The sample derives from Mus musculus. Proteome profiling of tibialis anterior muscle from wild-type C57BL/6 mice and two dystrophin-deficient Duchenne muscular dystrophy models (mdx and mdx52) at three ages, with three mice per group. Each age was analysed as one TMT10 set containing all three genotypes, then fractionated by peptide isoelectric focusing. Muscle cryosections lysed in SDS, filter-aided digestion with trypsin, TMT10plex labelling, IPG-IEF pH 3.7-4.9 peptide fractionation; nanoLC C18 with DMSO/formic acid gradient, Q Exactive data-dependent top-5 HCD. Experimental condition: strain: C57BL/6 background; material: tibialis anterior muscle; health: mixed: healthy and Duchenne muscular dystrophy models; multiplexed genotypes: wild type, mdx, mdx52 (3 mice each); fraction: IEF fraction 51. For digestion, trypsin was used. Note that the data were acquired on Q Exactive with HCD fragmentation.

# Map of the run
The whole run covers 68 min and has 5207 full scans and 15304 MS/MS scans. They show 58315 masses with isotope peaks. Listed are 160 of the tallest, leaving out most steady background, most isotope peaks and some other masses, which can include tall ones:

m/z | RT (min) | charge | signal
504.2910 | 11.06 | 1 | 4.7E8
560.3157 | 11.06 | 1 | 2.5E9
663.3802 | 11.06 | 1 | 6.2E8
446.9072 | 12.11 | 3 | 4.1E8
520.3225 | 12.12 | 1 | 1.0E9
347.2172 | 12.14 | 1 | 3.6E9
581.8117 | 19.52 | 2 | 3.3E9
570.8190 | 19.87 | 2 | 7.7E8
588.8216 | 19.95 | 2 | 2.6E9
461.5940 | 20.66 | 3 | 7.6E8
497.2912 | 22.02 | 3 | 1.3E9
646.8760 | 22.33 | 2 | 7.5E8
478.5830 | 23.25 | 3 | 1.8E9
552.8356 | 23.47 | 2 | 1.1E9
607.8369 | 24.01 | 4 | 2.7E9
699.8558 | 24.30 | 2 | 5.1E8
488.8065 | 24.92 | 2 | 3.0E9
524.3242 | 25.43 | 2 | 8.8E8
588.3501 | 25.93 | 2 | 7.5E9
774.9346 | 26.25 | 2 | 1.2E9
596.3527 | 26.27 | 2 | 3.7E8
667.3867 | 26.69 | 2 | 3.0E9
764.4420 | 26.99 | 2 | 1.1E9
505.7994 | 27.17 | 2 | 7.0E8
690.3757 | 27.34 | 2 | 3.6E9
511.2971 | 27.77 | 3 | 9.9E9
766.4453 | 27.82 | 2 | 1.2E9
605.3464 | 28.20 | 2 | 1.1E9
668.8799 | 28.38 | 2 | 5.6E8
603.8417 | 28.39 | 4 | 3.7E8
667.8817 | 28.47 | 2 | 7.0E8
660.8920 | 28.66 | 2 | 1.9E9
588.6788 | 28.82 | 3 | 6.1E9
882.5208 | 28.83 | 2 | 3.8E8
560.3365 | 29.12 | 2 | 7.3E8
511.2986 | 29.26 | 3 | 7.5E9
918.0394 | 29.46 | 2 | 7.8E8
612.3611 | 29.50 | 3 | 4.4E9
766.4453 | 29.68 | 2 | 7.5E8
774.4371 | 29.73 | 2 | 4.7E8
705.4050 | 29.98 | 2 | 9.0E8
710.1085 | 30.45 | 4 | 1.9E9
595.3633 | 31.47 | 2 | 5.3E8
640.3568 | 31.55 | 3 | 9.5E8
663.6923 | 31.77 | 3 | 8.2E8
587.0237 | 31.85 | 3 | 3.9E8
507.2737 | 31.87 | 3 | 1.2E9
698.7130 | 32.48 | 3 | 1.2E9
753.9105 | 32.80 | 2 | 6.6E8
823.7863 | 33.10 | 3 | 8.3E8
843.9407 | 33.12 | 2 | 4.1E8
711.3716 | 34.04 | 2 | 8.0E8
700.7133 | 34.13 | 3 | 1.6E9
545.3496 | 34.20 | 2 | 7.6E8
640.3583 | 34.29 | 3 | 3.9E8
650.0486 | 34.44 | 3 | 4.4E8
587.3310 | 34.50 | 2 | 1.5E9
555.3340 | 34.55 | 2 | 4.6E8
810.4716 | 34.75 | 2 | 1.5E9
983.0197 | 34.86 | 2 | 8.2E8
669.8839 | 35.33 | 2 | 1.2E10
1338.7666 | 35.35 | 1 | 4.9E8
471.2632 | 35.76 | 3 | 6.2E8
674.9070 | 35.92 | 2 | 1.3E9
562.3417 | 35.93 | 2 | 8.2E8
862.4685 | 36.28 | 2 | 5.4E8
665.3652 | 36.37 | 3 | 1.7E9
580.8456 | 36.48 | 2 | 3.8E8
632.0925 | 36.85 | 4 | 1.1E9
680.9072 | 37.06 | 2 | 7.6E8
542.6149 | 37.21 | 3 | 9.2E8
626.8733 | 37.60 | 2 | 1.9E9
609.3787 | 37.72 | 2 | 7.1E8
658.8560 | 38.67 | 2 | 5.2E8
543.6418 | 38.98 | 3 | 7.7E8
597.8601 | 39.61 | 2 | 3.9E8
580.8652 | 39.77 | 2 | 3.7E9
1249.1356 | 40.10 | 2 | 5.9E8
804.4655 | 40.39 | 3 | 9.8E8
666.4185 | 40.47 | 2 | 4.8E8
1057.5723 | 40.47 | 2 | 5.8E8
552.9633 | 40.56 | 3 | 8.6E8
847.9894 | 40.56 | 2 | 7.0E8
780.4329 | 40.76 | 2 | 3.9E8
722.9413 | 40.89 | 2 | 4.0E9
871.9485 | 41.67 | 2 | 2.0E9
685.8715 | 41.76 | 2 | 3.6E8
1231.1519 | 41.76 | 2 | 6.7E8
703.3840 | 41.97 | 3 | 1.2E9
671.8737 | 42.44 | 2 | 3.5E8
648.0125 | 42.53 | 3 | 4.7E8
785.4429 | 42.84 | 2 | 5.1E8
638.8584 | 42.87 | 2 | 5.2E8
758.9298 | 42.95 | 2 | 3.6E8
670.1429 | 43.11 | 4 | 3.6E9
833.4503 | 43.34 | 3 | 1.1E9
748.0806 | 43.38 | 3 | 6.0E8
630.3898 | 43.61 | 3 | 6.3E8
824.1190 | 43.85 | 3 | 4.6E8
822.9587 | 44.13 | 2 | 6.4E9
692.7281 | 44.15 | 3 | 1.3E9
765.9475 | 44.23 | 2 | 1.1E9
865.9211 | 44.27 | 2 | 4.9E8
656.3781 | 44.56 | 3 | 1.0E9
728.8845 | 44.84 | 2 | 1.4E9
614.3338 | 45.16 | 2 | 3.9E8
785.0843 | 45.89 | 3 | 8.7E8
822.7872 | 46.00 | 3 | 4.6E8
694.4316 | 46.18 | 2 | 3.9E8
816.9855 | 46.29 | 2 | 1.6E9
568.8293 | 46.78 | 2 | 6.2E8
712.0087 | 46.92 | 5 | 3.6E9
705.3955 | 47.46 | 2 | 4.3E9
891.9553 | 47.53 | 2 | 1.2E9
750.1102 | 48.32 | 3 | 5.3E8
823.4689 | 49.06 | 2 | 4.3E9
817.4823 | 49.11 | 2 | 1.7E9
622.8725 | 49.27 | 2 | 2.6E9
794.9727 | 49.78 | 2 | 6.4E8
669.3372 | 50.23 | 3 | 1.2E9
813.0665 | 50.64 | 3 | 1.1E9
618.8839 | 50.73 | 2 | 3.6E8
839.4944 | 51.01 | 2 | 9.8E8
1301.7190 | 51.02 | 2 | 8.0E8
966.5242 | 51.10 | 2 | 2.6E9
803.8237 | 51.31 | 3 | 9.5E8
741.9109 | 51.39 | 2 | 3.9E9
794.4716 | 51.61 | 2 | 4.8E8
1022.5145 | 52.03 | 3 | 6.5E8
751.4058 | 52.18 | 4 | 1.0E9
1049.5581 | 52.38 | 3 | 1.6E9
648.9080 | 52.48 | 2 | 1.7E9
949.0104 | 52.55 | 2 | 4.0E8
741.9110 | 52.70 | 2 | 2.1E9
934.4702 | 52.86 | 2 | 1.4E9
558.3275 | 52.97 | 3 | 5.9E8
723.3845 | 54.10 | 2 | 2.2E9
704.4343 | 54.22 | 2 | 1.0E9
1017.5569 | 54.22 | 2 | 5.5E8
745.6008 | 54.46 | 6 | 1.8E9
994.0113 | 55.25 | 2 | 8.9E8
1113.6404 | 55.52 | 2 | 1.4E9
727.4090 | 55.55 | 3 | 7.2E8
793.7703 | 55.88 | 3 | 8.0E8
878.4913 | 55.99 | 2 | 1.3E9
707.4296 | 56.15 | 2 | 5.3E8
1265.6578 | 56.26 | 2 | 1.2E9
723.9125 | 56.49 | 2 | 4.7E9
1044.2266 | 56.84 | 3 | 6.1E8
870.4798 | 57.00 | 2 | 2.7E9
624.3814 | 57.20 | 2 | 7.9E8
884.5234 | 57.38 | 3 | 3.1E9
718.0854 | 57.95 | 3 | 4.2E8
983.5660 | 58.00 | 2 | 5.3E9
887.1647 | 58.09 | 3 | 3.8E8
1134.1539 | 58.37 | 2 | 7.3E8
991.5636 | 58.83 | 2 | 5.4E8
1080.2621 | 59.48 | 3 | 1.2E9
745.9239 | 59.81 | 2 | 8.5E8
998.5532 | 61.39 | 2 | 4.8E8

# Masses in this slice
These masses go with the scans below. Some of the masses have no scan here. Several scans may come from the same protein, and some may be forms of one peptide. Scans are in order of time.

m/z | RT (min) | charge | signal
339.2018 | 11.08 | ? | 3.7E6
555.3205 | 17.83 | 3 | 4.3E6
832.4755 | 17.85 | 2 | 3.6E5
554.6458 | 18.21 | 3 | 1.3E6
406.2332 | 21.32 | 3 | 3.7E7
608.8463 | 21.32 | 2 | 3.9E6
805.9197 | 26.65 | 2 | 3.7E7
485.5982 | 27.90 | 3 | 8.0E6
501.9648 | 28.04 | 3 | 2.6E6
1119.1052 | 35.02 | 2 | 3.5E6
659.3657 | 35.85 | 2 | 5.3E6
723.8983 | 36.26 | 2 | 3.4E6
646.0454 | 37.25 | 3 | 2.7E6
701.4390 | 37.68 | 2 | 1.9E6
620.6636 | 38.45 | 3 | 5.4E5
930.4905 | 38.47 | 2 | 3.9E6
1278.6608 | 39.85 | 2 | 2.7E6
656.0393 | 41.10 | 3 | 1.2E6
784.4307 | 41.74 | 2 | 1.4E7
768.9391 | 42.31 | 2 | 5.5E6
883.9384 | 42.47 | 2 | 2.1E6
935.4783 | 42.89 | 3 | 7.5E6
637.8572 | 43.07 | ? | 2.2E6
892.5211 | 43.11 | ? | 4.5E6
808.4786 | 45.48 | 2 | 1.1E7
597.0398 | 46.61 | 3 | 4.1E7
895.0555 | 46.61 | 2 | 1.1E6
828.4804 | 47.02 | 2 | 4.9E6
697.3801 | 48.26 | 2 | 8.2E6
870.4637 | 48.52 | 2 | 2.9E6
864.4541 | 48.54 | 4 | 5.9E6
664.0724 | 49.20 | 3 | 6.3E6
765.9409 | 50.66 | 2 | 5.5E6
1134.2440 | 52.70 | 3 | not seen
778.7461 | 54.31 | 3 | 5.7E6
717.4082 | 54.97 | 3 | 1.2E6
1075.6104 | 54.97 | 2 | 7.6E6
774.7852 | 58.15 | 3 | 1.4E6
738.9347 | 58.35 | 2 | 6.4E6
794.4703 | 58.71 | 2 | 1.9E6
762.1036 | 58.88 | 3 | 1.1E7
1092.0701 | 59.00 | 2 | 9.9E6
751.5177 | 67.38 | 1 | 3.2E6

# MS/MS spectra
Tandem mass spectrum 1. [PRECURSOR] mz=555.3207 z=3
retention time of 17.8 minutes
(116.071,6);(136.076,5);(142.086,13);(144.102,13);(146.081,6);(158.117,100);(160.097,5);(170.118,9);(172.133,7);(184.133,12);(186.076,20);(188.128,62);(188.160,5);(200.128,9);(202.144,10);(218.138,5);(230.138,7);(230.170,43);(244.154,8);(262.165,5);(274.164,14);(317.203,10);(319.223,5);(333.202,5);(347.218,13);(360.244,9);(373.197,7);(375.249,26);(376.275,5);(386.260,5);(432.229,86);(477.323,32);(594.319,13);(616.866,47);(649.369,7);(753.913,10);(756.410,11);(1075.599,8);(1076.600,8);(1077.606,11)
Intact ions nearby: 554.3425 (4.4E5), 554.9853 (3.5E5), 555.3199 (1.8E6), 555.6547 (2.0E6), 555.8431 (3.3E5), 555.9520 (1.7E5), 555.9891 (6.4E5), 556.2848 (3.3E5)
Best hit: (+229.16)-SDPK(+229.16)EGDTK(+229.16) (0.98)
From: Proteasomal ubiquitin receptor ADRM1 (Adrm1, Q9JKV1)
Identified fragments:
intact tag	230.170
b1	317.203
y1	376.275
b2	432.229
y2	477.323
b7++	594.319
y7++	616.866
y4	649.369
internal-PK(+229.16)EGD	756.410

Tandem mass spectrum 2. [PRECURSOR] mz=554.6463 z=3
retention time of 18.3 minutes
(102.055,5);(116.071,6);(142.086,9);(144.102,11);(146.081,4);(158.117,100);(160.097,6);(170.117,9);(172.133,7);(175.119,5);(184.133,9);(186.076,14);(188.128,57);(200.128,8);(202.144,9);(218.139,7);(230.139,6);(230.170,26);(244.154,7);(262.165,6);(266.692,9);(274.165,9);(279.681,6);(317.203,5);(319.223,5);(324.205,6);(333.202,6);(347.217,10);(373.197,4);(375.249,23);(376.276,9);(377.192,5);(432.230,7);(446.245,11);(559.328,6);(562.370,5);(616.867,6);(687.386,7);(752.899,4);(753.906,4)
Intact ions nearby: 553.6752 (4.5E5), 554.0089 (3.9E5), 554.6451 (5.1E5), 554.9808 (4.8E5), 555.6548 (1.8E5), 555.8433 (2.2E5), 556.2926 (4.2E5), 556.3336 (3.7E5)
Best hit: (+229.16)-SEIQAEQDRK(+229.16) (0.90)
From: MICOS complex subunit Mic60 (Immt, Q8CAQ8)
Identified fragments:
imm(E)	102.055
intact tag	230.170
y2++	266.692
b1	317.203
y3++	324.205
y1	376.276
b2	446.245
b3	559.328
b4	687.386

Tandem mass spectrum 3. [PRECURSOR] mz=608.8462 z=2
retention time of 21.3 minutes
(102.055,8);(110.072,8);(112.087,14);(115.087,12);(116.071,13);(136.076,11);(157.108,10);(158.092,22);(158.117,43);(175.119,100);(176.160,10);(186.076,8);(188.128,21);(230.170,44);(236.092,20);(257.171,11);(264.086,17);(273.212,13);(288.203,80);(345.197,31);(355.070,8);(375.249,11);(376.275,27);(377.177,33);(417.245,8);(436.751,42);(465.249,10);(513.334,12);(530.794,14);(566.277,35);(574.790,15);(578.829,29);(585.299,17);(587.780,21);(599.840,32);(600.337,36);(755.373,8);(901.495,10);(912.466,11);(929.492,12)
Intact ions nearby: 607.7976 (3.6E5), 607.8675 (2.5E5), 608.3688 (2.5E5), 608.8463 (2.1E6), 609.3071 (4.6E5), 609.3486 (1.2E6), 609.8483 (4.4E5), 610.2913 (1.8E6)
Best hit: (+229.16)-DGLREEIR (0.95)
From: Syncoilin (Sync, Q9EPM5)
Identified fragments:
imm(E)	102.055
imm(R-NH3)	112.087
y1-H2O	157.108
y1-NH3	158.092
y1	175.119
intact tag	230.170
y2	288.203
b1	345.197
y3	417.245
y7++	436.751
b6++	465.249
parent-H2O++	599.840
parent-NH3++	600.337
a6	901.495
b6-NH3	912.466
b6	929.492

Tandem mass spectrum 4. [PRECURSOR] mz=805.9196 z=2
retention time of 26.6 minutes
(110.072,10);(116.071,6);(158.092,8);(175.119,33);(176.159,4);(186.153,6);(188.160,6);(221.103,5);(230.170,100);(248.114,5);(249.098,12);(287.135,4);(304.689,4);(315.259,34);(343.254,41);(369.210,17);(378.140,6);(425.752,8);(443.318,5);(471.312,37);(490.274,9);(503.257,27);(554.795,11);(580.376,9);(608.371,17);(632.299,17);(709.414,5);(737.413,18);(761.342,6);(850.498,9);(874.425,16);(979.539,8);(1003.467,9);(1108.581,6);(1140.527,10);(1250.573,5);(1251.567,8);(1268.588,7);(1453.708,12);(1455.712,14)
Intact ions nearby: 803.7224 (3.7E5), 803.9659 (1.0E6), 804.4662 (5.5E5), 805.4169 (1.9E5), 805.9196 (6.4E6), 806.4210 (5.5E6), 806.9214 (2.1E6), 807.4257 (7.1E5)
Best hit: no confident match

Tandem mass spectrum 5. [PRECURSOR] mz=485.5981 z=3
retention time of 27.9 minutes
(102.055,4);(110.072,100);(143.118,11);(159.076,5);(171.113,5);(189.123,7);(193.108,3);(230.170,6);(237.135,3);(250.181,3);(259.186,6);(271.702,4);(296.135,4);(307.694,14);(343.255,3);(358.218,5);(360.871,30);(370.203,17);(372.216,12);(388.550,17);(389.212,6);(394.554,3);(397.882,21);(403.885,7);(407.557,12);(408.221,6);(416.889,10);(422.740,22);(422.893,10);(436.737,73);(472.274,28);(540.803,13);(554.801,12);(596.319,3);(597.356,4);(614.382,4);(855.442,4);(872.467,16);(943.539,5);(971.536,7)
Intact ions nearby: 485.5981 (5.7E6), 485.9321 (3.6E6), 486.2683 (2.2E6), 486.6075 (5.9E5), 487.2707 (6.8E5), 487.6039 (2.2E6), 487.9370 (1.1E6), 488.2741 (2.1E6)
Best hit: (+229.16)-LRDEEVHTGLG (0.99)
From: Serpin H1 (Serpinh1, P19324)
Identified fragments:
imm(E)	102.055
imm(H)	110.072
internal-TG	159.076
y2-H2O	171.113
y2	189.123
intact tag	230.170
internal-VH	237.135
b2++	250.181
internal-HTG	296.135
b3++	307.694
b1	343.255
b4++	372.216
b5++	436.737
b7++	554.801
b8-H2O++	596.319
b3-NH3	597.356
b3	614.382
b5-NH3	855.442
b5	872.467
a6	943.539
b6	971.536

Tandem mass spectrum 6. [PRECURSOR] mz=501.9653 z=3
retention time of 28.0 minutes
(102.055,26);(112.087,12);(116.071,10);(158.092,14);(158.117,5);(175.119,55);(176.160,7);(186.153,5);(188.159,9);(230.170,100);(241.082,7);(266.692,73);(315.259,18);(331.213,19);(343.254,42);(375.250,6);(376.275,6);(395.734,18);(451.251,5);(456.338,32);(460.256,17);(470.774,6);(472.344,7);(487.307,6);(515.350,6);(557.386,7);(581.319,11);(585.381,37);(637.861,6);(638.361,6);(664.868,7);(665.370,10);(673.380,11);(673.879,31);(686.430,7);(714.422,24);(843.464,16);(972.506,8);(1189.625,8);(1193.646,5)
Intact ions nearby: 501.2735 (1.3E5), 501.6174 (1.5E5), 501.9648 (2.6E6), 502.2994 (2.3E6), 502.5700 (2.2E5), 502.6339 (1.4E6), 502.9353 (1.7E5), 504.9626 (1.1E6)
Best hit: (+229.16)-LLEEEEK(+229.16)R (0.99)
From: Splicing factor YJU2 (Yju2, Q9D6J3)
Identified fragments:
imm(E)	102.055
imm(R-NH3)	112.087
y1-NH3	158.092
y1	175.119
intact tag	230.170
y2++	266.692
a1	315.259
y3++	331.213
b1	343.254
y4++	395.734
y5-H2O++	451.251
b2	456.338
y5++	460.256
internal-EK(+229.16)	487.307
y2-NH3	515.350
a3	557.386
y7++	581.319
b3	585.381
a4	686.430
b4	714.422
b5	843.464
b6	972.506

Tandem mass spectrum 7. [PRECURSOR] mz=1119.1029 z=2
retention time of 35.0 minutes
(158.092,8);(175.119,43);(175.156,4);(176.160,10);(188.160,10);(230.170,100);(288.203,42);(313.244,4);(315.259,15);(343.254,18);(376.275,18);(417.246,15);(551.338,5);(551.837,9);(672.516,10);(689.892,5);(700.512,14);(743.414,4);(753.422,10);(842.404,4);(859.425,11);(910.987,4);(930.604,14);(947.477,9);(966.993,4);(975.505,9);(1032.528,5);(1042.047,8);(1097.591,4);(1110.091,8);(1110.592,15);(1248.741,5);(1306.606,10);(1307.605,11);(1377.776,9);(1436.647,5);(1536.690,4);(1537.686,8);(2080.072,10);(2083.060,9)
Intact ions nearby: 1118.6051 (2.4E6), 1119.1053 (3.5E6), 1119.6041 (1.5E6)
Best hit: (+229.16)-IK(+229.16)TEGNFEQANEELR picked at isotope +1 (0.99)
From: Voltage-dependent L-type calcium channel subunit alpha-1S (Cacna1s, Q02789)
Identified fragments:
y1-NH3	158.092
y1	175.119
intact tag	230.170
y2	288.203
a1	315.259
b1	343.254
y3	417.246
a2	672.516
b2	700.512
b9++	753.422
y7-NH3	842.404
y7	859.425
b4	930.604
y14++	947.477
parent-NH3++	1110.091
parent-NH3++ M+1	1110.592
b7	1248.741
y11	1306.606
y11 M+1	1307.605
b8	1377.776
y13	1536.690
y13 M+1	1537.686

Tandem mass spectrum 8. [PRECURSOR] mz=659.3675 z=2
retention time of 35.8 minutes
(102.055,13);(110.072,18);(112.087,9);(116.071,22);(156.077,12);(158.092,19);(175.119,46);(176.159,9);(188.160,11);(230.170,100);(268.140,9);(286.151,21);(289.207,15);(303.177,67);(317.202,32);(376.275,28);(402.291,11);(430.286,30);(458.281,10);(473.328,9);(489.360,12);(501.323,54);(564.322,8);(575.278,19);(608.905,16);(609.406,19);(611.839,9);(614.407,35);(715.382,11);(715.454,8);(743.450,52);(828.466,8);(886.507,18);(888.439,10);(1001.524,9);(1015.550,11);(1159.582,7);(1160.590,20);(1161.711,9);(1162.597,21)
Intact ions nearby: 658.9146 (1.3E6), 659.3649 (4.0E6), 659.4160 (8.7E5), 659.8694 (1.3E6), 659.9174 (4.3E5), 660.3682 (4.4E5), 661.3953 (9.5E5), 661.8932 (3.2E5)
Best hit: (+229.16)-SLALEE(+14.02)EQR (0.85)
From: Protein-cysteine N-palmitoyltransferase HHAT-like protein (Hhatl, Q9D1G3)
Identified fragments:
imm(E)	102.055
imm(R-NH3)	112.087
y1-NH3	158.092
y1	175.119
intact tag	230.170
y2-NH3	286.151
a1	289.207
y2	303.177
b1	317.202
a2	402.291
b2	430.286
a3	473.328
b3	501.323
y4	575.278
b4	614.407
a5	715.454
b5	743.450
b6	886.507
y7	888.439
y8	1001.524
b7	1015.550

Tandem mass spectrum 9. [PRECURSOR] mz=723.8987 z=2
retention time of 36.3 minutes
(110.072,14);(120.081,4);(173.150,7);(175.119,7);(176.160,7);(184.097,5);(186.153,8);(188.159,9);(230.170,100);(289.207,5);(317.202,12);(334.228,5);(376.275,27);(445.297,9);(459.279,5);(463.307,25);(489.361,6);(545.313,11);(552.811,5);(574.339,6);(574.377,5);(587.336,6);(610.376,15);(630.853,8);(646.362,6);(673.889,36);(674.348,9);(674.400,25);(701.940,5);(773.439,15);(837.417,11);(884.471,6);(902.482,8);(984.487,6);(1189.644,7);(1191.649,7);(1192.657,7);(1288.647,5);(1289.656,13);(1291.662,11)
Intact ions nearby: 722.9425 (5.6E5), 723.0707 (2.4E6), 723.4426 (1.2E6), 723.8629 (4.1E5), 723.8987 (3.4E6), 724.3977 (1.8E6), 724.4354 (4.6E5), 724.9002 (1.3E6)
Best hit: (+229.16)-SK(+100.02)EYFSK(+229.16) (0.90)
From: Peroxiredoxin-1 (Prdx1, P35700) (or a close relative)
Identified fragments:
imm(F)	120.081
intact tag	230.170
a1	289.207
b1	317.202
y1	376.275
y2-H2O	445.297
y2	463.307
b2	545.313
y3	610.376
a3	646.362
y4	773.439
b4	837.417
y5-H2O	884.471
y5	902.482
b5	984.487

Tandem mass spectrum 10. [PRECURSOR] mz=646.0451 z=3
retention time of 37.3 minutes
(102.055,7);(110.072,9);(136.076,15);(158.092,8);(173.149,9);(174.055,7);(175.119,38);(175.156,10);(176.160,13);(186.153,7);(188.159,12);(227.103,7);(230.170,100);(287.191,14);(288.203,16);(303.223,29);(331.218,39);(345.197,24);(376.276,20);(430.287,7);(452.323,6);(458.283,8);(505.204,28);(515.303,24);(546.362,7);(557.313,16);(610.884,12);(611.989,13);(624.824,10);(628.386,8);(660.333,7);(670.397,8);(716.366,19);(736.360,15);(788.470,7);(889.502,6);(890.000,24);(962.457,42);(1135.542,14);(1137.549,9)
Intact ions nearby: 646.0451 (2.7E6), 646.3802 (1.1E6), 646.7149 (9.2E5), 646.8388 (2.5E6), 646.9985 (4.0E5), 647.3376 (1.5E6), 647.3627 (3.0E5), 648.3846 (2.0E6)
Best hit: (+229.16)-DIE(+14.02)DESTGLK(+229.16)K(+229.16) (0.65); or (+229.16)-DIED(+14.02)ESTGLK(+229.16)K(+229.16) (0.25)
The fragments leave the site open.
From: Leukocyte elastase inhibitor A (Serpinb1a, Q9D154) (or a close relative)
Identified fragments, taking the likeliest candidate:
imm(E)	102.055
intact tag	230.170
b1	345.197
y1	376.276
a2	430.287
y4++	452.323
b2	458.283
y6++	546.362
y7++	610.884
b4	716.366

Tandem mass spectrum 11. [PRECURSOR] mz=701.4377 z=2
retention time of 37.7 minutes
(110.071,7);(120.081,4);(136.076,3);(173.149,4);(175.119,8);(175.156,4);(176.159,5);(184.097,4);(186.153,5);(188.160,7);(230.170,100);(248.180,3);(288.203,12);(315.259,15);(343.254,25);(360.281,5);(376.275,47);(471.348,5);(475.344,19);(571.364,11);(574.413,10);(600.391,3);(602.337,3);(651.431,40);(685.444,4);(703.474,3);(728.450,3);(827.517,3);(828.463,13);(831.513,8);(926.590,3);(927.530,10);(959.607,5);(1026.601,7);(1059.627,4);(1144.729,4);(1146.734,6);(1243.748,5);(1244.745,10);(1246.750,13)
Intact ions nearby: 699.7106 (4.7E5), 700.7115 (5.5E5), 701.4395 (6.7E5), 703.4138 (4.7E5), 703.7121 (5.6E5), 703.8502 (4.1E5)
Best hit: (+229.16)-LK(+100.02)EQVVK(+229.16) (0.90)
From: Aldo-keto reductase family 1 member B1 (Akr1b1, P45376)
Identified fragments:
intact tag	230.170
a1	315.259
b1	343.254
y1	376.275
y2	475.344
b2	571.364
y3	574.413
y4-NH3	685.444
b4	828.463
y5	831.513
b5	927.530
b6	1026.601
y6	1059.627

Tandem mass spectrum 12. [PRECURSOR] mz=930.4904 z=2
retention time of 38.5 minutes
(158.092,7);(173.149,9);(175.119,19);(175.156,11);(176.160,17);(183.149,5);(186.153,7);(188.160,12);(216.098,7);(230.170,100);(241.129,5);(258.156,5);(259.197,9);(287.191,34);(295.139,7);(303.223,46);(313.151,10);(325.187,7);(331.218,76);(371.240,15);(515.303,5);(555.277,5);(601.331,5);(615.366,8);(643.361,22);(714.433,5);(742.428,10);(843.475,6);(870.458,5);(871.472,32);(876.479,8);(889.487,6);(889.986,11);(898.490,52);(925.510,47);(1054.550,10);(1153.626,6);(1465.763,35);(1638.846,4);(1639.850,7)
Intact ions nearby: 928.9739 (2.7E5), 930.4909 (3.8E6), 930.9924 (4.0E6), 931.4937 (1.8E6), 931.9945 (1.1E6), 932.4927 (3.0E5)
Best hit: (+229.16)-TPSQVEPLNTEIM(+15.99)R (0.90)
From: ATP-binding cassette sub-family A member 9 (Abca9, Q8K449) (or a close relative)
Identified fragments:
y1-NH3	158.092
y1	175.119
intact tag	230.170
y2-CH4SO	258.156
internal-PSQ-H2O	295.139
a1	303.223
internal-PSQ	313.151
internal-PLN	325.187
b1	331.218
y3-CH4SO	371.240
b3	515.303
internal-PLNTE	555.277
y5-CH4SO	601.331
a4	615.366
b4	643.361
a5	714.433
b5	742.428
a6	843.475
b6	871.472
parent-CH4SO++	898.490
y8-CH4SO	925.510
y9-CH4SO	1054.550
y10-CH4SO	1153.626
y13-CH4SO	1465.763

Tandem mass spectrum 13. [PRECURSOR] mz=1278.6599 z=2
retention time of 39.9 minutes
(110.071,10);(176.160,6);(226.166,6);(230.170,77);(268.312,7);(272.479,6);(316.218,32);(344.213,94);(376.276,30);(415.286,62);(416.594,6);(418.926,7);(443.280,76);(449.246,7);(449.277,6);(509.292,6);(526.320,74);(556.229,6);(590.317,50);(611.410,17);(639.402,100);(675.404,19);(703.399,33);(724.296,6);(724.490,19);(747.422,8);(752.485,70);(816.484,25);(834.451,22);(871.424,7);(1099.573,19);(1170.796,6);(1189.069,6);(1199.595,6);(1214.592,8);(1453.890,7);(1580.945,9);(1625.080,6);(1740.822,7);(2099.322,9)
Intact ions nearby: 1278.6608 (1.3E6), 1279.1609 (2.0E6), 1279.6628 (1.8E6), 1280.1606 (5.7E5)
Best hit: (+229.16)-NVM(+15.99)LLPVGSADDGAHSQNEK(+229.16) (0.99)
From: Cytosolic non-specific dipeptidase (Cndp2, Q9D1A2)
Identified fragments:
imm(H)	110.071
intact tag	230.170
a1	316.218
b1	344.213
y1	376.276
a2	415.286
b2	443.280
b3-CH4SO	526.320
b3	590.317
b4-CH4SO	639.402
a4	675.404
b4	703.399
y4	747.422
b5-CH4SO	752.485
b5	816.484
y5	834.451
y8	1099.573
y9	1214.592
y15	1740.822

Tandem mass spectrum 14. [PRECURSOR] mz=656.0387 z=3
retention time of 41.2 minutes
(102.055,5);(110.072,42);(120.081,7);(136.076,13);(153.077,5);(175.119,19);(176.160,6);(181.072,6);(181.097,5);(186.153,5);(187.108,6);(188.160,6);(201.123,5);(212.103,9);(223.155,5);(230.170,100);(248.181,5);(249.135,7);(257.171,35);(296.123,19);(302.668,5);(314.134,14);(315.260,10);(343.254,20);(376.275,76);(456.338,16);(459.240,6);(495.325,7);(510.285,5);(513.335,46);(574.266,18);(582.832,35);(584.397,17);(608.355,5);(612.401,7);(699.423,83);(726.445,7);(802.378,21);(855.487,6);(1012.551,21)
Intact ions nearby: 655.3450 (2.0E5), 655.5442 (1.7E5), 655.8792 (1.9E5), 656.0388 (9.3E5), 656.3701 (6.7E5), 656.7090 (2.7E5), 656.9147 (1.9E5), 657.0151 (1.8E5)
Best hit: (+229.16)-ILQDPTDVENVHK(+229.16) (0.99)
From: Serine/threonine-protein kinase ULK2 (Ulk2, Q9QY01)
Identified fragments:
imm(E)	102.055
imm(H)	110.072
intact tag	230.170
y2++	257.171
internal-DPT-H2O	296.123
internal-DPT	314.134
a1	315.260
b1	343.254
y1	376.275
b2	456.338
y2-H2O	495.325
y2	513.335
b3	584.397
y3	612.401
b4	699.423
y4	726.445
y5	855.487
b7	1012.551

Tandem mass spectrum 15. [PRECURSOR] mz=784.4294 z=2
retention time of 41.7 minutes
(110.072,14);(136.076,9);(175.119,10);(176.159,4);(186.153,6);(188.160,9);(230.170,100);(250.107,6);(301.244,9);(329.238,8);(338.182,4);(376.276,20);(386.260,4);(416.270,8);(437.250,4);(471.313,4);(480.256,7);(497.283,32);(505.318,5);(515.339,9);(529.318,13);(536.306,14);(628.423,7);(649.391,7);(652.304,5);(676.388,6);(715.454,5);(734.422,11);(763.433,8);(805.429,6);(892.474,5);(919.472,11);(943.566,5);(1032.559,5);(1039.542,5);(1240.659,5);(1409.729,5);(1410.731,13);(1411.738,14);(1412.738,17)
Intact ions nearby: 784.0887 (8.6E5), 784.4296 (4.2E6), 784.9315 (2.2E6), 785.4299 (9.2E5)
Best hit: (+229.16)-AK(+100.02)FENLC(+57.02)K(+229.16) (0.90)
From: Heat shock protein HSP 90-beta (Hsp90ab1, P11499)
Identified fragments:
intact tag	230.170
y1	376.276
b2	529.318
y2	536.306
y3	649.391
b3	676.388
y4	763.433
b4	805.429
y5	892.474
b5	919.472
b6	1032.559
y6	1039.542

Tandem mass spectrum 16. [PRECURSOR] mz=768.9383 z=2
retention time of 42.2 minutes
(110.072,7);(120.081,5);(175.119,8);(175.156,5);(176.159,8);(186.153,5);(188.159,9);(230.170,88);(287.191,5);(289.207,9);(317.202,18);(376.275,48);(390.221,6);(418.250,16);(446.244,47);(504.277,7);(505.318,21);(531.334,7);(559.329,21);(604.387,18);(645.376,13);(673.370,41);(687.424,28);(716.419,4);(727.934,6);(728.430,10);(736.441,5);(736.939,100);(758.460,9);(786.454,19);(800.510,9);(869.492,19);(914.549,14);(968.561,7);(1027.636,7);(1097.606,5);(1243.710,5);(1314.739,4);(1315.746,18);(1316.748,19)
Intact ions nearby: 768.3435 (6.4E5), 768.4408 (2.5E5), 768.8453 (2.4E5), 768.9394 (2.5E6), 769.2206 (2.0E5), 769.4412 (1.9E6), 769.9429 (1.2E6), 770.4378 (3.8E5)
Best hit: (+229.16)-SELNLM(+15.99)VEK(+229.16) (0.99)
From: Microtubule-actin cross-linking factor 1, isoforms 1/2/3/4 (Macf1, Q9QXZ0)
Identified fragments:
intact tag	230.170
a1	289.207
b1	317.202
y1	376.275
a2	418.250
b2	446.244
y2	505.318
a3	531.334
b3	559.329
y3	604.387
a4	645.376
b4	673.370
y4-CH4SO	687.424
parent-CH4SO++	736.939
a5	758.460
b5	786.454
y5-CH4SO	800.510
b6-CH4SO	869.492
y6-CH4SO	914.549
b7-CH4SO	968.561
y7-CH4SO	1027.636
b8-CH4SO	1097.606

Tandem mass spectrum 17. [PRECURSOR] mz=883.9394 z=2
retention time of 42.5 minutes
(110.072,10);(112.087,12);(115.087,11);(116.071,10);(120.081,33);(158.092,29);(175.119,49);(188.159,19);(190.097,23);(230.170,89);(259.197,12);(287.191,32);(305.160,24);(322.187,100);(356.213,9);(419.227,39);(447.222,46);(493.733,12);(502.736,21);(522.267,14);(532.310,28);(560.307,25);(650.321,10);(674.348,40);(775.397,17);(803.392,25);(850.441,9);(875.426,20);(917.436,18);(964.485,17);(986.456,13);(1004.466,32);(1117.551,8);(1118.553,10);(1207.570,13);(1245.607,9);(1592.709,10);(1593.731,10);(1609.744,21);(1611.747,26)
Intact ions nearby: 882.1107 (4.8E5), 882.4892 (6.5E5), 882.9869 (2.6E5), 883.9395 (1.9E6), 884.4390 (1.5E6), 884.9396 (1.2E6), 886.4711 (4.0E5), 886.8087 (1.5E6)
Best hit: (+229.16)-GC(+57.02)LNENSLQAEFR (0.99)
From: Phosphodiesterase 4D interacting protein (myomegalin) (Pde4dip, G3X9L9)
Identified fragments:
imm(R-NH3)	112.087
imm(F)	120.081
y1-NH3	158.092
y1	175.119
intact tag	230.170
a1	259.197
b1	287.191
y2-NH3	305.160
y2	322.187
a2	419.227
b2	447.222
y4	522.267
a3	532.310
b3	560.307
y5	650.321
b4	674.348
a5	775.397
b5	803.392
y7	850.441
parent-NH3++	875.426
b6	917.436
y8	964.485
b7-H2O	986.456
b7	1004.466
b8	1117.551
b8 M+1	1118.553
y10	1207.570
b9	1245.607

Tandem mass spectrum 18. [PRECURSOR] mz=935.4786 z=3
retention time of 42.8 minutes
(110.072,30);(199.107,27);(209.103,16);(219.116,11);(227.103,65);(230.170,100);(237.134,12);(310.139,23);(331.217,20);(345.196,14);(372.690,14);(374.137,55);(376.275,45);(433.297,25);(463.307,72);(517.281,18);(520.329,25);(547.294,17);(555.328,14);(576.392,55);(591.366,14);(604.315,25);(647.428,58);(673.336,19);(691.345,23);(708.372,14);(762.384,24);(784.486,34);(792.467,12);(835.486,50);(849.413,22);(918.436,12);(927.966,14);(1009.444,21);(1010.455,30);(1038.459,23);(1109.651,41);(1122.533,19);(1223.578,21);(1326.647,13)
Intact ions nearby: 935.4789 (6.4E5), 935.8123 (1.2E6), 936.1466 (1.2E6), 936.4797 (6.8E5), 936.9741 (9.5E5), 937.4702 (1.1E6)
Best hit: (+229.16)-DTASSASC(+57.02)LTPEM(+15.99)VPEVHAISK(+229.16) (0.99)
From: D-glutamate cyclase, mitochondrial (Dglucy, Q8BH86)
Identified fragments:
imm(H)	110.072
internal-TP	199.107
internal-HA	209.103
internal-PE	227.103
intact tag	230.170
internal-VH	237.134
b1	345.196
internal-PEM(+15.99)	374.137
y1	376.275
y2	463.307
b3	517.281
y8++	555.328
y3	576.392
b4	604.315
y4	647.428
b5-H2O	673.336
b5	691.345
b6	762.384
y5	784.486
b7	849.413
b8	1009.444
y8	1109.651
b9	1122.533
b10	1223.578

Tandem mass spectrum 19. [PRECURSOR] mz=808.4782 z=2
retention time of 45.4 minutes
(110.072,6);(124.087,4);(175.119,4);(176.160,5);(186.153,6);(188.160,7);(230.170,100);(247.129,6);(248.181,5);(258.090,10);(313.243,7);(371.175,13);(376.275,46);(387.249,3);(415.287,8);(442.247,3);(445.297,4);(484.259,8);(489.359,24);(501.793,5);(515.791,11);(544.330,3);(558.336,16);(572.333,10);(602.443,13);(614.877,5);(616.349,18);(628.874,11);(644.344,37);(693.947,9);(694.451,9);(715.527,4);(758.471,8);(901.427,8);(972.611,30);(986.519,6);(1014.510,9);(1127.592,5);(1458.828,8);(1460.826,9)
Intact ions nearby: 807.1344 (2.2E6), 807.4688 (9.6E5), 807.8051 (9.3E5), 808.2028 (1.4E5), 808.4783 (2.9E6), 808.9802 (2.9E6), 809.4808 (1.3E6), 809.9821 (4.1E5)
Best hit: (+229.16)-EGK(+100.02)PC(+57.02)IIIK(+229.16) (0.90)
From: Sodium/potassium-transporting ATPase subunit beta-1 (Atp1b1, P14094)
Identified fragments:
intact tag	230.170
internal-PC(+57.02)I	371.175
y1	376.275
internal-PC(+57.02)II	484.259
y2	489.359
y3	602.443
a3	616.349
b3	644.344
y4	715.527
b5	901.427
y6	972.611
a6	986.519
b6	1014.510
b7	1127.592

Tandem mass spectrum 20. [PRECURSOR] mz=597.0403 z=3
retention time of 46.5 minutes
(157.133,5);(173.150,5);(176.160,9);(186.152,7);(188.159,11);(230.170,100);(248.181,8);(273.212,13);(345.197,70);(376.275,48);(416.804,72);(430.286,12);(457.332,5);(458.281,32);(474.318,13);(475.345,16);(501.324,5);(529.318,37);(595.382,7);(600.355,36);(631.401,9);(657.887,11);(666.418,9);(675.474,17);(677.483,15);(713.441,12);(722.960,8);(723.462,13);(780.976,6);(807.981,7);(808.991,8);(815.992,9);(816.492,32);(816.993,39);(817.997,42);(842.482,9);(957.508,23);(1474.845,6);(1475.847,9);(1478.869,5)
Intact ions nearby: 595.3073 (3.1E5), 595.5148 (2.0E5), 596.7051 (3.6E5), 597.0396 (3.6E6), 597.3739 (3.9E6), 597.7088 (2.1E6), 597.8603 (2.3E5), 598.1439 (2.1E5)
Best hit: (+229.16)-DLAALEDK(+229.16)VK(+229.16) (0.99)
From: Spectrin alpha chain, non-erythrocytic 1 (Sptan1, P16546)
Identified fragments:
intact tag	230.170
b1	345.197
y1	376.275
y3++	416.804
a2	430.286
y2-H2O	457.332
b2	458.281
y4++	474.318
y2	475.345
a3	501.324
b3	529.318
y6++	595.382
b4	600.355
b8++	657.887
y8++	666.418
b5	713.441
y9++	722.960
y9++ M+1	723.462
b6	842.482
b7	957.508

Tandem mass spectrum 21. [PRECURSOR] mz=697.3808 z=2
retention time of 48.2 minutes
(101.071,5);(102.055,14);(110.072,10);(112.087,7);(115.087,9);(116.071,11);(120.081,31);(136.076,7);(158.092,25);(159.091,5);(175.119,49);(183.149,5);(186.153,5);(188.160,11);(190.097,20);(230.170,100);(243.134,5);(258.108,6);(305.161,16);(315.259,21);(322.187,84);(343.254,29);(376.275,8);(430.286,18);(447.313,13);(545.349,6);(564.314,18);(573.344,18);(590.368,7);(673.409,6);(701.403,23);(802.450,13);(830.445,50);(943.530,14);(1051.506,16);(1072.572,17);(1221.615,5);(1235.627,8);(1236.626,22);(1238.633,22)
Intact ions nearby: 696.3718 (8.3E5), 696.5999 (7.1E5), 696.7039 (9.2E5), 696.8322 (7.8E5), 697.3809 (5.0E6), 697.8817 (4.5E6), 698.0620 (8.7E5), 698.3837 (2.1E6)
Best hit: (+229.16)-LSE(+14.02)QELEFR (0.90)
From: MICOS complex subunit Mic60 (Immt, Q8CAQ8)
Identified fragments:
imm(Q)	101.071
imm(E)	102.055
imm(R-NH3)	112.087
imm(F)	120.081
y1-NH3	158.092
y1	175.119
intact tag	230.170
internal-EL	243.134
internal-QE	258.108
y2-NH3	305.161
a1	315.259
y2	322.187
b1	343.254
b2	430.286
a3	545.349
y4	564.314
b3	573.344
a4	673.409
b4	701.403
a5	802.450
b5	830.445
b6	943.530
y8	1051.506
b7	1072.572

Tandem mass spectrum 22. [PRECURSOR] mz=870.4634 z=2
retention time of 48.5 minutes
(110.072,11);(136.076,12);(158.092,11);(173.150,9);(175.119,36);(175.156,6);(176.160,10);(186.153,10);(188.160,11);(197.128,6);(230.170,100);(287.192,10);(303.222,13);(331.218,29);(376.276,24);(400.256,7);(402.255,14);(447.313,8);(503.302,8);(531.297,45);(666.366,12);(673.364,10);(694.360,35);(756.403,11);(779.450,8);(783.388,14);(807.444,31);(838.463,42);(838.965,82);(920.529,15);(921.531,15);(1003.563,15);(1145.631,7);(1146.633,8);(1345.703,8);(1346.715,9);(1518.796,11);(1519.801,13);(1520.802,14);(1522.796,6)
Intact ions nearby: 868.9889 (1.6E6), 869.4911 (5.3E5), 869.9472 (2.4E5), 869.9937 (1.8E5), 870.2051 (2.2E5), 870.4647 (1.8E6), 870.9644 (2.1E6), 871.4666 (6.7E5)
Best hit: (+229.16)-TAEYILM(+15.99)LQQER (0.99)
From: Carbohydrate-responsive element-binding protein (Mlxipl, Q99MZ3)
Identified fragments:
imm(Y)	136.076
y1-NH3	158.092
y1	175.119
intact tag	230.170
a1	303.222
b1	331.218
b2	402.255
a3	503.302
b3	531.297
a4	666.366
y5	673.364
b4	694.360
y6-CH4SO	756.403
a5	779.450
b5	807.444
parent-CH4SO++	838.463
parent-CH4SO++ M+1	838.965
b6	920.529
b6 M+1	921.531
b7-CH4SO	1003.563
y9-CH4SO	1145.631
y9-CH4SO M+1	1146.633
y11-CH4SO	1345.703
y11-CH4SO M+1	1346.715

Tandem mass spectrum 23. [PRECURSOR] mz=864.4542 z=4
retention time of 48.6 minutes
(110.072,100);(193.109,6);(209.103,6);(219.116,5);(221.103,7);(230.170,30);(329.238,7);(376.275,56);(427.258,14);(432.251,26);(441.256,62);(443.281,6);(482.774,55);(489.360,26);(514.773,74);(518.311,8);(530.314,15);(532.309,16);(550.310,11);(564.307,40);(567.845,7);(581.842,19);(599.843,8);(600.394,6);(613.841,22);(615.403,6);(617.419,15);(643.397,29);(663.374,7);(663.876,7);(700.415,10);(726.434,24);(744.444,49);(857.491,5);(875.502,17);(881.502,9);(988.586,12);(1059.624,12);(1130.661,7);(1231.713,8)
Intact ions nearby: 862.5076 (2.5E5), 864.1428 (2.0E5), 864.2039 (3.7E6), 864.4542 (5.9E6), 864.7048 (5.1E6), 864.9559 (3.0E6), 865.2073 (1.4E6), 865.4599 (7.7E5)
Best hit: (+229.16)-VNSLTHM(+15.99)VVVVDESSGDHATAALEEQLK(+229.16) picked at isotope +1 (0.99)
From: Dystrophin (Dmd, P11531)
Identified fragments:
imm(H)	110.072
internal-HA	209.103
intact tag	230.170
b1	329.238
y1	376.275
b6-H2O++	432.251
b6++	441.256
b2	443.281
y2	489.360
b7++	514.773
b3	530.314
b8++	564.307
y3-NH3	600.394
b9++	613.841
a4	615.403
y3	617.419
b4	643.397
b10++	663.374
b10++ M+1	663.876
b5-H2O	726.434
b5	744.444
y5-H2O	857.491
y5	875.502
b6	881.502
y6	988.586
y7	1059.624
y8	1130.661
y9	1231.713

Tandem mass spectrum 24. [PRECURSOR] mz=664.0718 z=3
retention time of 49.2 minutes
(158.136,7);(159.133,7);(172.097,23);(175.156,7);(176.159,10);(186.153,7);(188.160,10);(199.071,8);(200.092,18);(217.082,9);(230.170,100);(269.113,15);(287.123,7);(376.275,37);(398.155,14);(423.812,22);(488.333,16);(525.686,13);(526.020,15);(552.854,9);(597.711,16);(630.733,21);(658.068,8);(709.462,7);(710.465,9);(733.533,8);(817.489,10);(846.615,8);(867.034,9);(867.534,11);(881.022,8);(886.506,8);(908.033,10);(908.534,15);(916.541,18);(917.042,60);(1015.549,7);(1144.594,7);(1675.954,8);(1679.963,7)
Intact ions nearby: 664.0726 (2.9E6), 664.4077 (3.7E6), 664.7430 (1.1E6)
Best hit: (+229.16)-VSELK(+100.02)EELK(+229.16)K(+229.16) (0.90)
From: Heterogeneous nuclear ribonucleoprotein U (Hnrnpu, Q8VEK3)
Identified fragments:
intact tag	230.170
y1	376.275
y3++	423.812
y4++	488.333
y5++	552.854
parent-H2O+++	658.068
y2	733.533
y3	846.615
b5	886.506
b6	1015.549
b7	1144.594

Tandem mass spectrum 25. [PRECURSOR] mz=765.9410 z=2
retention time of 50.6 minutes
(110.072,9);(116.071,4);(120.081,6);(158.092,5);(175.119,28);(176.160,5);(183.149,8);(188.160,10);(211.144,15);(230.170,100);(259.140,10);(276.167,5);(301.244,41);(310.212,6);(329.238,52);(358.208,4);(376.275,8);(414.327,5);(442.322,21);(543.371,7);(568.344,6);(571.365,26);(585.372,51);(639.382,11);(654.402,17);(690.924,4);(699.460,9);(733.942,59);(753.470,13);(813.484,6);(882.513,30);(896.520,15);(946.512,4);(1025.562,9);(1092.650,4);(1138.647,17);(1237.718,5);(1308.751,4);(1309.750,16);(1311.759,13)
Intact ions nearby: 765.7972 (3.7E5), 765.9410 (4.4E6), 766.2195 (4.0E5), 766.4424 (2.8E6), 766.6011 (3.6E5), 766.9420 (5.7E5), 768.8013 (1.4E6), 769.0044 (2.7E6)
Best hit: (+229.16)-VLEM(+15.99)VEPLVTR (0.99)
From: Apolipoprotein C-IV (Apoc4, Q61268)
Identified fragments:
y1-NH3	158.092
y1	175.119
internal-PL-CO	183.149
internal-PL	211.144
intact tag	230.170
y2-NH3	259.140
y2	276.167
a1	301.244
internal-PLV	310.212
b1	329.238
y3-NH3	358.208
a2	414.327
b2	442.322
a3	543.371
y5-NH3	568.344
b3	571.365
y5	585.372
b4-CH4SO	654.402
parent-CH4SO++	733.942
b5-CH4SO	753.470
y7	813.484
b6-CH4SO	882.513
y8-CH4SO	896.520
b6	946.512
b7-H2O	1025.562
b8-CH4SO	1092.650
b8-H2O	1138.647

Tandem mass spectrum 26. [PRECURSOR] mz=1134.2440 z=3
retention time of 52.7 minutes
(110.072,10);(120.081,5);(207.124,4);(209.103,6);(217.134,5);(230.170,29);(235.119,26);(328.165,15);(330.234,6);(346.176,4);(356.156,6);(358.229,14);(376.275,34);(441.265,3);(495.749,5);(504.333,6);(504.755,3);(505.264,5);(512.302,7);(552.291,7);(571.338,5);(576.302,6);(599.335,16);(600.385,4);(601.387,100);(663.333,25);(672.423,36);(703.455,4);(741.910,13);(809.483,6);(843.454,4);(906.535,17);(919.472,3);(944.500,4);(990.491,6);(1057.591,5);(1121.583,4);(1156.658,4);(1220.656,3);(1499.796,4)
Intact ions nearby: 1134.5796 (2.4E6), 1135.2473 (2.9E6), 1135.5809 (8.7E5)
Best hit: (+229.16)-QM(+15.99)ASPFTLVIDDPSGNSFVENPHAPQK(+229.16) (0.99)
From: Zinc finger protein ZPR1 (Zpr1, Q62384)
Identified fragments:
imm(H)	110.072
imm(F)	120.081
internal-PH-CO	207.124
internal-HA	209.103
intact tag	230.170
internal-PH	235.119
internal-PFT-H2O	328.165
a1	330.234
internal-PFT	346.176
internal-PSGN	356.156
b1	358.229
y1	376.275
b2-CH4SO	441.265
y2	504.333
b2	505.264
b3-CH4SO	512.302
b3	576.302
b4-CH4SO	599.335
y3	601.387
b4	663.333
y4	672.423
y5	809.483
b6-CH4SO	843.454
y6	906.535
y15++	919.472
b7-CH4SO	944.500
b7-H2O	990.491
b8-CH4SO	1057.591
b8	1121.583
b9-CH4SO	1156.658
b9	1220.656
b12-CH4SO	1499.796

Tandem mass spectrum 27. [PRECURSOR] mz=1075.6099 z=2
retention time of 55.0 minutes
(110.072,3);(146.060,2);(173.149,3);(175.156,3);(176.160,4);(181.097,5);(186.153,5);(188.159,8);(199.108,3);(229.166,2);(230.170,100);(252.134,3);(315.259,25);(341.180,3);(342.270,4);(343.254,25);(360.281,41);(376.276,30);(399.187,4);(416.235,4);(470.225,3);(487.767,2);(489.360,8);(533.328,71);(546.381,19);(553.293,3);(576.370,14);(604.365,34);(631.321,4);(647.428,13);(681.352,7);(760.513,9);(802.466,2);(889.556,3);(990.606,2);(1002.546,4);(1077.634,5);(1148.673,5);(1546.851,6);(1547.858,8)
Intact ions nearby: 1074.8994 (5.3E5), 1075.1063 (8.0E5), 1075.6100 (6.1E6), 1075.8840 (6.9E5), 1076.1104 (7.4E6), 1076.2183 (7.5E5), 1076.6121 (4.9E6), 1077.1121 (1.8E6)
Best hit: (+229.16)-IW(+3.99)APTAEASTELTGLK(+229.16) (0.90)
From: DDB1- and CUL4-associated factor 8 (Dcaf8, Q8N7N5)
Identified fragments:
internal-PT-H2O	181.097
internal-PT	199.108
intact tag	230.170
a1	315.259
internal-APTA	341.180
b1	343.254
y1	376.276
internal-PTAE	399.187
internal-PTAEA	470.225
y2	489.360
b2	533.328
y3	546.381
a3	576.370
b3	604.365
y4	647.428
y5	760.513
b5	802.466
y6	889.556
y7	990.606
b7	1002.546
y8	1077.634
y9	1148.673
y13	1546.851
y13 M+1	1547.858

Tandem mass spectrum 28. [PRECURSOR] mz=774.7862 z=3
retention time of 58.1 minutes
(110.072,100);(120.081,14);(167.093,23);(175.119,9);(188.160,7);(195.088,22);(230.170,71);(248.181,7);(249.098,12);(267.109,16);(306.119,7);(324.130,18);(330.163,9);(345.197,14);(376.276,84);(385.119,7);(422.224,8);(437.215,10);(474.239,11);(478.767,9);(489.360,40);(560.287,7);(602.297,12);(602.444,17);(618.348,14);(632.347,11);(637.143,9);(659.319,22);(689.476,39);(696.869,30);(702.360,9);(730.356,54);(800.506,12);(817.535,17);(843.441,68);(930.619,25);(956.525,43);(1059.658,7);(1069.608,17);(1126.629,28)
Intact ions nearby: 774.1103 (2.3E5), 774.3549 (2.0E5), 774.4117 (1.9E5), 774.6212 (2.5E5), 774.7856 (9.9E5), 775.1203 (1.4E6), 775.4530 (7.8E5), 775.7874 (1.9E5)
Best hit: (+229.16)-DEQGALLLGHELQSLLK(+229.16) (0.99)
From: High mobility group protein 2-like 1 (Hmgxb4, Q80Y32)
Identified fragments:
imm(H)	110.072
internal-GH-CO	167.093
internal-GH	195.088
intact tag	230.170
internal-HE-H2O	249.098
internal-HE	267.109
internal-GHE-H2O	306.119
internal-GHE	324.130
b1	345.197
y1	376.276
internal-LGHE	437.215
b2	474.239
y2	489.360
b3	602.297
y3	602.444
b10++	632.347
b4	659.319
y4	689.476
b11++	696.869
a5	702.360
b5	730.356
y5-NH3	800.506
y5	817.535
b6	843.441
y6	930.619
b7	956.525
y7	1059.658
b8	1069.608
b9	1126.629

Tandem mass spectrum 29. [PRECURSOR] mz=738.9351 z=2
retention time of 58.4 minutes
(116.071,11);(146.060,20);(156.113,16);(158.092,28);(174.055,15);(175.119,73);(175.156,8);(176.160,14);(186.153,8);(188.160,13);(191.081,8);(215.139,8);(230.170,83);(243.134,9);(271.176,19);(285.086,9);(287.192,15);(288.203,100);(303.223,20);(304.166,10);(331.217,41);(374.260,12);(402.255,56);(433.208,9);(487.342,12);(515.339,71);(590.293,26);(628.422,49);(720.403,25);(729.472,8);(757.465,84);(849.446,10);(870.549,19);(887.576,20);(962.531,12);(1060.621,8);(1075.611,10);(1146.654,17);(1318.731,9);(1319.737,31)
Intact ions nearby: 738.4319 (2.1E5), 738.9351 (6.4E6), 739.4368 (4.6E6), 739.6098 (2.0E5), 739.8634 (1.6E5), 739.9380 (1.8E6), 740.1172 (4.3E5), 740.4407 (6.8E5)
Best hit: (+229.16)-TALLELW(+3.99)ELR (0.90)
From: Spectrin alpha chain, non-erythrocytic 1 (Sptan1, P16546)
Identified fragments:
y1-NH3	158.092
y1	175.119
internal-LE-CO	215.139
intact tag	230.170
internal-LE	243.134
y2-NH3	271.176
y2	288.203
a1	303.223
internal-LW(+3.99)	304.166
b1	331.217
a2	374.260
b2	402.255
internal-ELW(+3.99)	433.208
a3	487.342
b3	515.339
y4-NH3	590.293
b4	628.422
y5	720.403
a5	729.472
b5	757.465
y6	849.446
b6	870.549
y7	962.531
b7	1060.621
y8	1075.611
y9	1146.654

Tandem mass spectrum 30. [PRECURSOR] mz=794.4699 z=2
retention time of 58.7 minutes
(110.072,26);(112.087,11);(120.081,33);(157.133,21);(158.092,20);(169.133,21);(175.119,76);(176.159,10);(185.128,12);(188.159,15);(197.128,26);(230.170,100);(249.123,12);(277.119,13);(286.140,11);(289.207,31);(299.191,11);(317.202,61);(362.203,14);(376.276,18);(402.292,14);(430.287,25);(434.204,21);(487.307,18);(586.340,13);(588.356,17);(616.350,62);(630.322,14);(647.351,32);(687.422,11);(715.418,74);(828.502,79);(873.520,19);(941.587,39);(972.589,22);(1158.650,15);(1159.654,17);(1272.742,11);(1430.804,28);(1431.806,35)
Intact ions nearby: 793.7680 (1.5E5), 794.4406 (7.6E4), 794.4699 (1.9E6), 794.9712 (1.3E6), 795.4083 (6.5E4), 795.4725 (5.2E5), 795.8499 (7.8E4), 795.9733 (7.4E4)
Best hit: (+229.16)-SLGEVLLPVFER (0.99)
From: Pleckstrin homology domain-containing family G member 5 (Plekhg5, Q66T02)
Identified fragments:
imm(R-NH3)	112.087
imm(F)	120.081
y1-NH3	158.092
internal-PV-CO	169.133
y1	175.119
internal-PV	197.128
intact tag	230.170
internal-FE-CO	249.123
internal-FE	277.119
internal-GEV	286.140
a1	289.207
b1	317.202
a2	402.292
b2	430.287
y3-NH3	434.204
b3	487.307
a4	588.356
b4	616.350
y5-NH3	630.322
y5	647.351
a5	687.422
b5	715.418
b6	828.502
y7	873.520
b7	941.587
y8	972.589
y10	1158.650
y10 M+1	1159.654

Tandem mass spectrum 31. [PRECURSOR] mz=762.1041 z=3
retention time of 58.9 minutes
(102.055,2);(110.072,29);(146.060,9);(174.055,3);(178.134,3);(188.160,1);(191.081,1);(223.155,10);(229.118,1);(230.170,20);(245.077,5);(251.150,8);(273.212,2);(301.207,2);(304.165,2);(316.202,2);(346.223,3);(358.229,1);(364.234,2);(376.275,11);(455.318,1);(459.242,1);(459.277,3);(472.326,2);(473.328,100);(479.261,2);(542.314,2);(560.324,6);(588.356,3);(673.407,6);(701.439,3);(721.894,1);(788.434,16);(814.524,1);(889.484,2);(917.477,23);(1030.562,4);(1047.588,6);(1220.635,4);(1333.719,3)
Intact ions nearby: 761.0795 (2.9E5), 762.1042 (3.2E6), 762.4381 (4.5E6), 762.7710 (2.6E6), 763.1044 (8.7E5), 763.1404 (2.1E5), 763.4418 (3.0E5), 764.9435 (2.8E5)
Best hit: (+229.16)-AGTTLDEIW(+3.99)LHILDPK(+229.16) (0.90)
From: Myomesin-3 (Myom3, A2ABU4)
Identified fragments:
imm(E)	102.055
imm(H)	110.072
internal-LH-CO	223.155
internal-LD	229.118
intact tag	230.170
internal-DE	245.077
internal-LH	251.150
a1	273.212
b1	301.207
internal-IW(+3.99)	304.165
b2	358.229
internal-LHI	364.234
y1	376.275
y2-H2O	455.318
b3	459.277
y2	473.328
internal-HILD	479.261
b4-H2O	542.314
b4	560.324
y3	588.356
b5	673.407
y4	701.439
b6	788.434
y5	814.524
a7	889.484
b7	917.477
b8	1030.562
b9	1220.635
b10	1333.719

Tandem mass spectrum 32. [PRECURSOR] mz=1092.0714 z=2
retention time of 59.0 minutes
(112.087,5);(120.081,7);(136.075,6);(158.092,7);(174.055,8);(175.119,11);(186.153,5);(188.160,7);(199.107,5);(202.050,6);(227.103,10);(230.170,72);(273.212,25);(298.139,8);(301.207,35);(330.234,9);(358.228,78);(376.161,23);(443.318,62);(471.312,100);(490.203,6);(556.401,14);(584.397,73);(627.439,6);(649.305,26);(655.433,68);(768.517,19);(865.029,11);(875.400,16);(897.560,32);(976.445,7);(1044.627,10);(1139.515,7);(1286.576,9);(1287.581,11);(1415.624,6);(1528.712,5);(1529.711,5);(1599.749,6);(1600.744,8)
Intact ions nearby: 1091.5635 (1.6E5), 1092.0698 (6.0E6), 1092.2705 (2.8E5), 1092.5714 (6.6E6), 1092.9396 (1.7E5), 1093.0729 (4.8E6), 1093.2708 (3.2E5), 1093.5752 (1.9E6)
Best hit: (+229.16)-AGLLALEFYTPEAANW(+31.99)R (0.90)
From: Dipeptidyl peptidase 3 (Dpp3, Q99KK7)
Identified fragments:
imm(R-NH3)	112.087
imm(F)	120.081
imm(Y)	136.075
y1-NH3	158.092
y1	175.119
internal-TP	199.107
internal-PE	227.103
intact tag	230.170
a1	273.212
internal-PEA	298.139
b1	301.207
a2	330.234
b2	358.228
y2-NH3	376.161
a3	443.318
b3	471.312
y3-NH3	490.203
a4	556.401
b4	584.397
a5	627.439
y5	649.305
b5	655.433
b6	768.517
y7	875.400
b7	897.560
y8	976.445
b8	1044.627
y9	1139.515
y10	1286.576
y10 M+1	1287.581
y11	1415.624
y12	1528.712
y12 M+1	1529.711
y13	1599.749
y13 M+1	1600.744

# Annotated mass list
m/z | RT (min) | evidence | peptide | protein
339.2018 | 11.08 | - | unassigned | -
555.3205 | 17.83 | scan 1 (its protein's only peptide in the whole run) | (+229.16)-SDPK(+229.16)EGDTK(+229.16) | Adrm1 (rests on one peptide)
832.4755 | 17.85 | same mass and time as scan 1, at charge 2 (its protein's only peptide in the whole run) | (+229.16)-SDPK(+229.16)EGDTK(+229.16) | Adrm1 (rests on one peptide)
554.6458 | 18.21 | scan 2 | (+229.16)-SEIQAEQDRK(+229.16) | Immt
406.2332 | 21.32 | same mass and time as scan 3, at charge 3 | (+229.16)-DGLREEIR | Sync
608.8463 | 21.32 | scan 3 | (+229.16)-DGLREEIR | Sync
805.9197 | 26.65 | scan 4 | unassigned | -
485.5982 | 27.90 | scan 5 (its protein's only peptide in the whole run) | (+229.16)-LRDEEVHTGLG | Serpinh1 (rests on one peptide)
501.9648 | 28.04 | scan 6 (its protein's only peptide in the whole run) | (+229.16)-LLEEEEK(+229.16)R | Yju2 (rests on one peptide)
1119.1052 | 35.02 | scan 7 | (+229.16)-IK(+229.16)TEGNFEQANEELR picked at isotope +1 | Cacna1s
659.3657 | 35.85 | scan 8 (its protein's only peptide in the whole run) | (+229.16)-SLALEE(+14.02)EQR | Hhatl (rests on one peptide)
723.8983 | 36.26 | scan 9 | (+229.16)-SK(+100.02)EYFSK(+229.16) | Prdx1 (or a close relative)
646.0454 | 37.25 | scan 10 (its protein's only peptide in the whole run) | (+229.16)-DIE(+14.02)DESTGLK(+229.16)K(+229.16) (site uncertain) | Serpinb1a (or a close relative) (rests on one peptide)
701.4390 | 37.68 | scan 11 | (+229.16)-LK(+100.02)EQVVK(+229.16) | Akr1b1
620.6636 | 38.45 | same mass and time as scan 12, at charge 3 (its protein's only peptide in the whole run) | (+229.16)-TPSQVEPLNTEIM(+15.99)R | Abca9 (or a close relative) (rests on one peptide)
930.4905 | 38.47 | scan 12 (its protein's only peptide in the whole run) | (+229.16)-TPSQVEPLNTEIM(+15.99)R | Abca9 (or a close relative) (rests on one peptide)
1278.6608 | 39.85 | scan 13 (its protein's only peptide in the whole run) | (+229.16)-NVM(+15.99)LLPVGSADDGAHSQNEK(+229.16) | Cndp2 (rests on one peptide)
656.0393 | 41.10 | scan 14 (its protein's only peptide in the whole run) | (+229.16)-ILQDPTDVENVHK(+229.16) | Ulk2 (rests on one peptide)
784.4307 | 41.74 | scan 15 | (+229.16)-AK(+100.02)FENLC(+57.02)K(+229.16) | Hsp90ab1
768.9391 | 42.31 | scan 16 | (+229.16)-SELNLM(+15.99)VEK(+229.16) | Macf1
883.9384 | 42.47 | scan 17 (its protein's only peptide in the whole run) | (+229.16)-GC(+57.02)LNENSLQAEFR | Pde4dip (rests on one peptide)
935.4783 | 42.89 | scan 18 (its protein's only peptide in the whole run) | (+229.16)-DTASSASC(+57.02)LTPEM(+15.99)VPEVHAISK(+229.16) | Dglucy (rests on one peptide)
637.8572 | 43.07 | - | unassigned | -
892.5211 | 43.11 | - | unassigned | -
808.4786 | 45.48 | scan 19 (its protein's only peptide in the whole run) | (+229.16)-EGK(+100.02)PC(+57.02)IIIK(+229.16) | Atp1b1 (rests on one peptide)
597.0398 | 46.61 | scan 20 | (+229.16)-DLAALEDK(+229.16)VK(+229.16) | Sptan1
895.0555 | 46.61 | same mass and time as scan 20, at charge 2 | (+229.16)-DLAALEDK(+229.16)VK(+229.16) | Sptan1
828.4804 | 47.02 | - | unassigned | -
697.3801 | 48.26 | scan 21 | (+229.16)-LSE(+14.02)QELEFR | Immt
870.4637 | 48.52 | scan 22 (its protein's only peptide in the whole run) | (+229.16)-TAEYILM(+15.99)LQQER | Mlxipl (rests on one peptide)
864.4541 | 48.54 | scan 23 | (+229.16)-VNSLTHM(+15.99)VVVVDESSGDHATAALEEQLK(+229.16) picked at isotope +1 | Dmd
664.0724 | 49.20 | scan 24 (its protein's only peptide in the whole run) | (+229.16)-VSELK(+100.02)EELK(+229.16)K(+229.16) | Hnrnpu (rests on one peptide)
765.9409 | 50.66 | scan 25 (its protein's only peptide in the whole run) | (+229.16)-VLEM(+15.99)VEPLVTR | Apoc4 (rests on one peptide)
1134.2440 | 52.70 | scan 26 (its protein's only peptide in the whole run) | (+229.16)-QM(+15.99)ASPFTLVIDDPSGNSFVENPHAPQK(+229.16) | Zpr1 (rests on one peptide)
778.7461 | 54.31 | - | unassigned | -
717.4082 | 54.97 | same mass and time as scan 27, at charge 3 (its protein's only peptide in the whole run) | (+229.16)-IW(+3.99)APTAEASTELTGLK(+229.16) | Dcaf8 (rests on one peptide)
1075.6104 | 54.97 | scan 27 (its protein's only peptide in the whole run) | (+229.16)-IW(+3.99)APTAEASTELTGLK(+229.16) | Dcaf8 (rests on one peptide)
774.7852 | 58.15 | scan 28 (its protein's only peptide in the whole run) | (+229.16)-DEQGALLLGHELQSLLK(+229.16) | Hmgxb4 (rests on one peptide)
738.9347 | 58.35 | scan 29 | (+229.16)-TALLELW(+3.99)ELR | Sptan1
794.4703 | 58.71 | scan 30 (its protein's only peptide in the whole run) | (+229.16)-SLGEVLLPVFER | Plekhg5 (rests on one peptide)
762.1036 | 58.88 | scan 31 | (+229.16)-AGTTLDEIW(+3.99)LHILDPK(+229.16) | Myom3
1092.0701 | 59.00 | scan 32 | (+229.16)-AGLLALEFYTPEAANW(+31.99)R | Dpp3
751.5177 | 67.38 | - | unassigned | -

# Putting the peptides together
- Scans 2 and 21: 2 peptides of MICOS complex subunit Mic60 (Immt, Q8CAQ8). These scans cover residues 457-466 and 516-524 of its 757 residues.
- Scans 20 and 29: 2 peptides of Spectrin alpha chain, non-erythrocytic 1 (Sptan1, P16546). These scans cover residues 303-312 and 450-459 of its 2472 residues.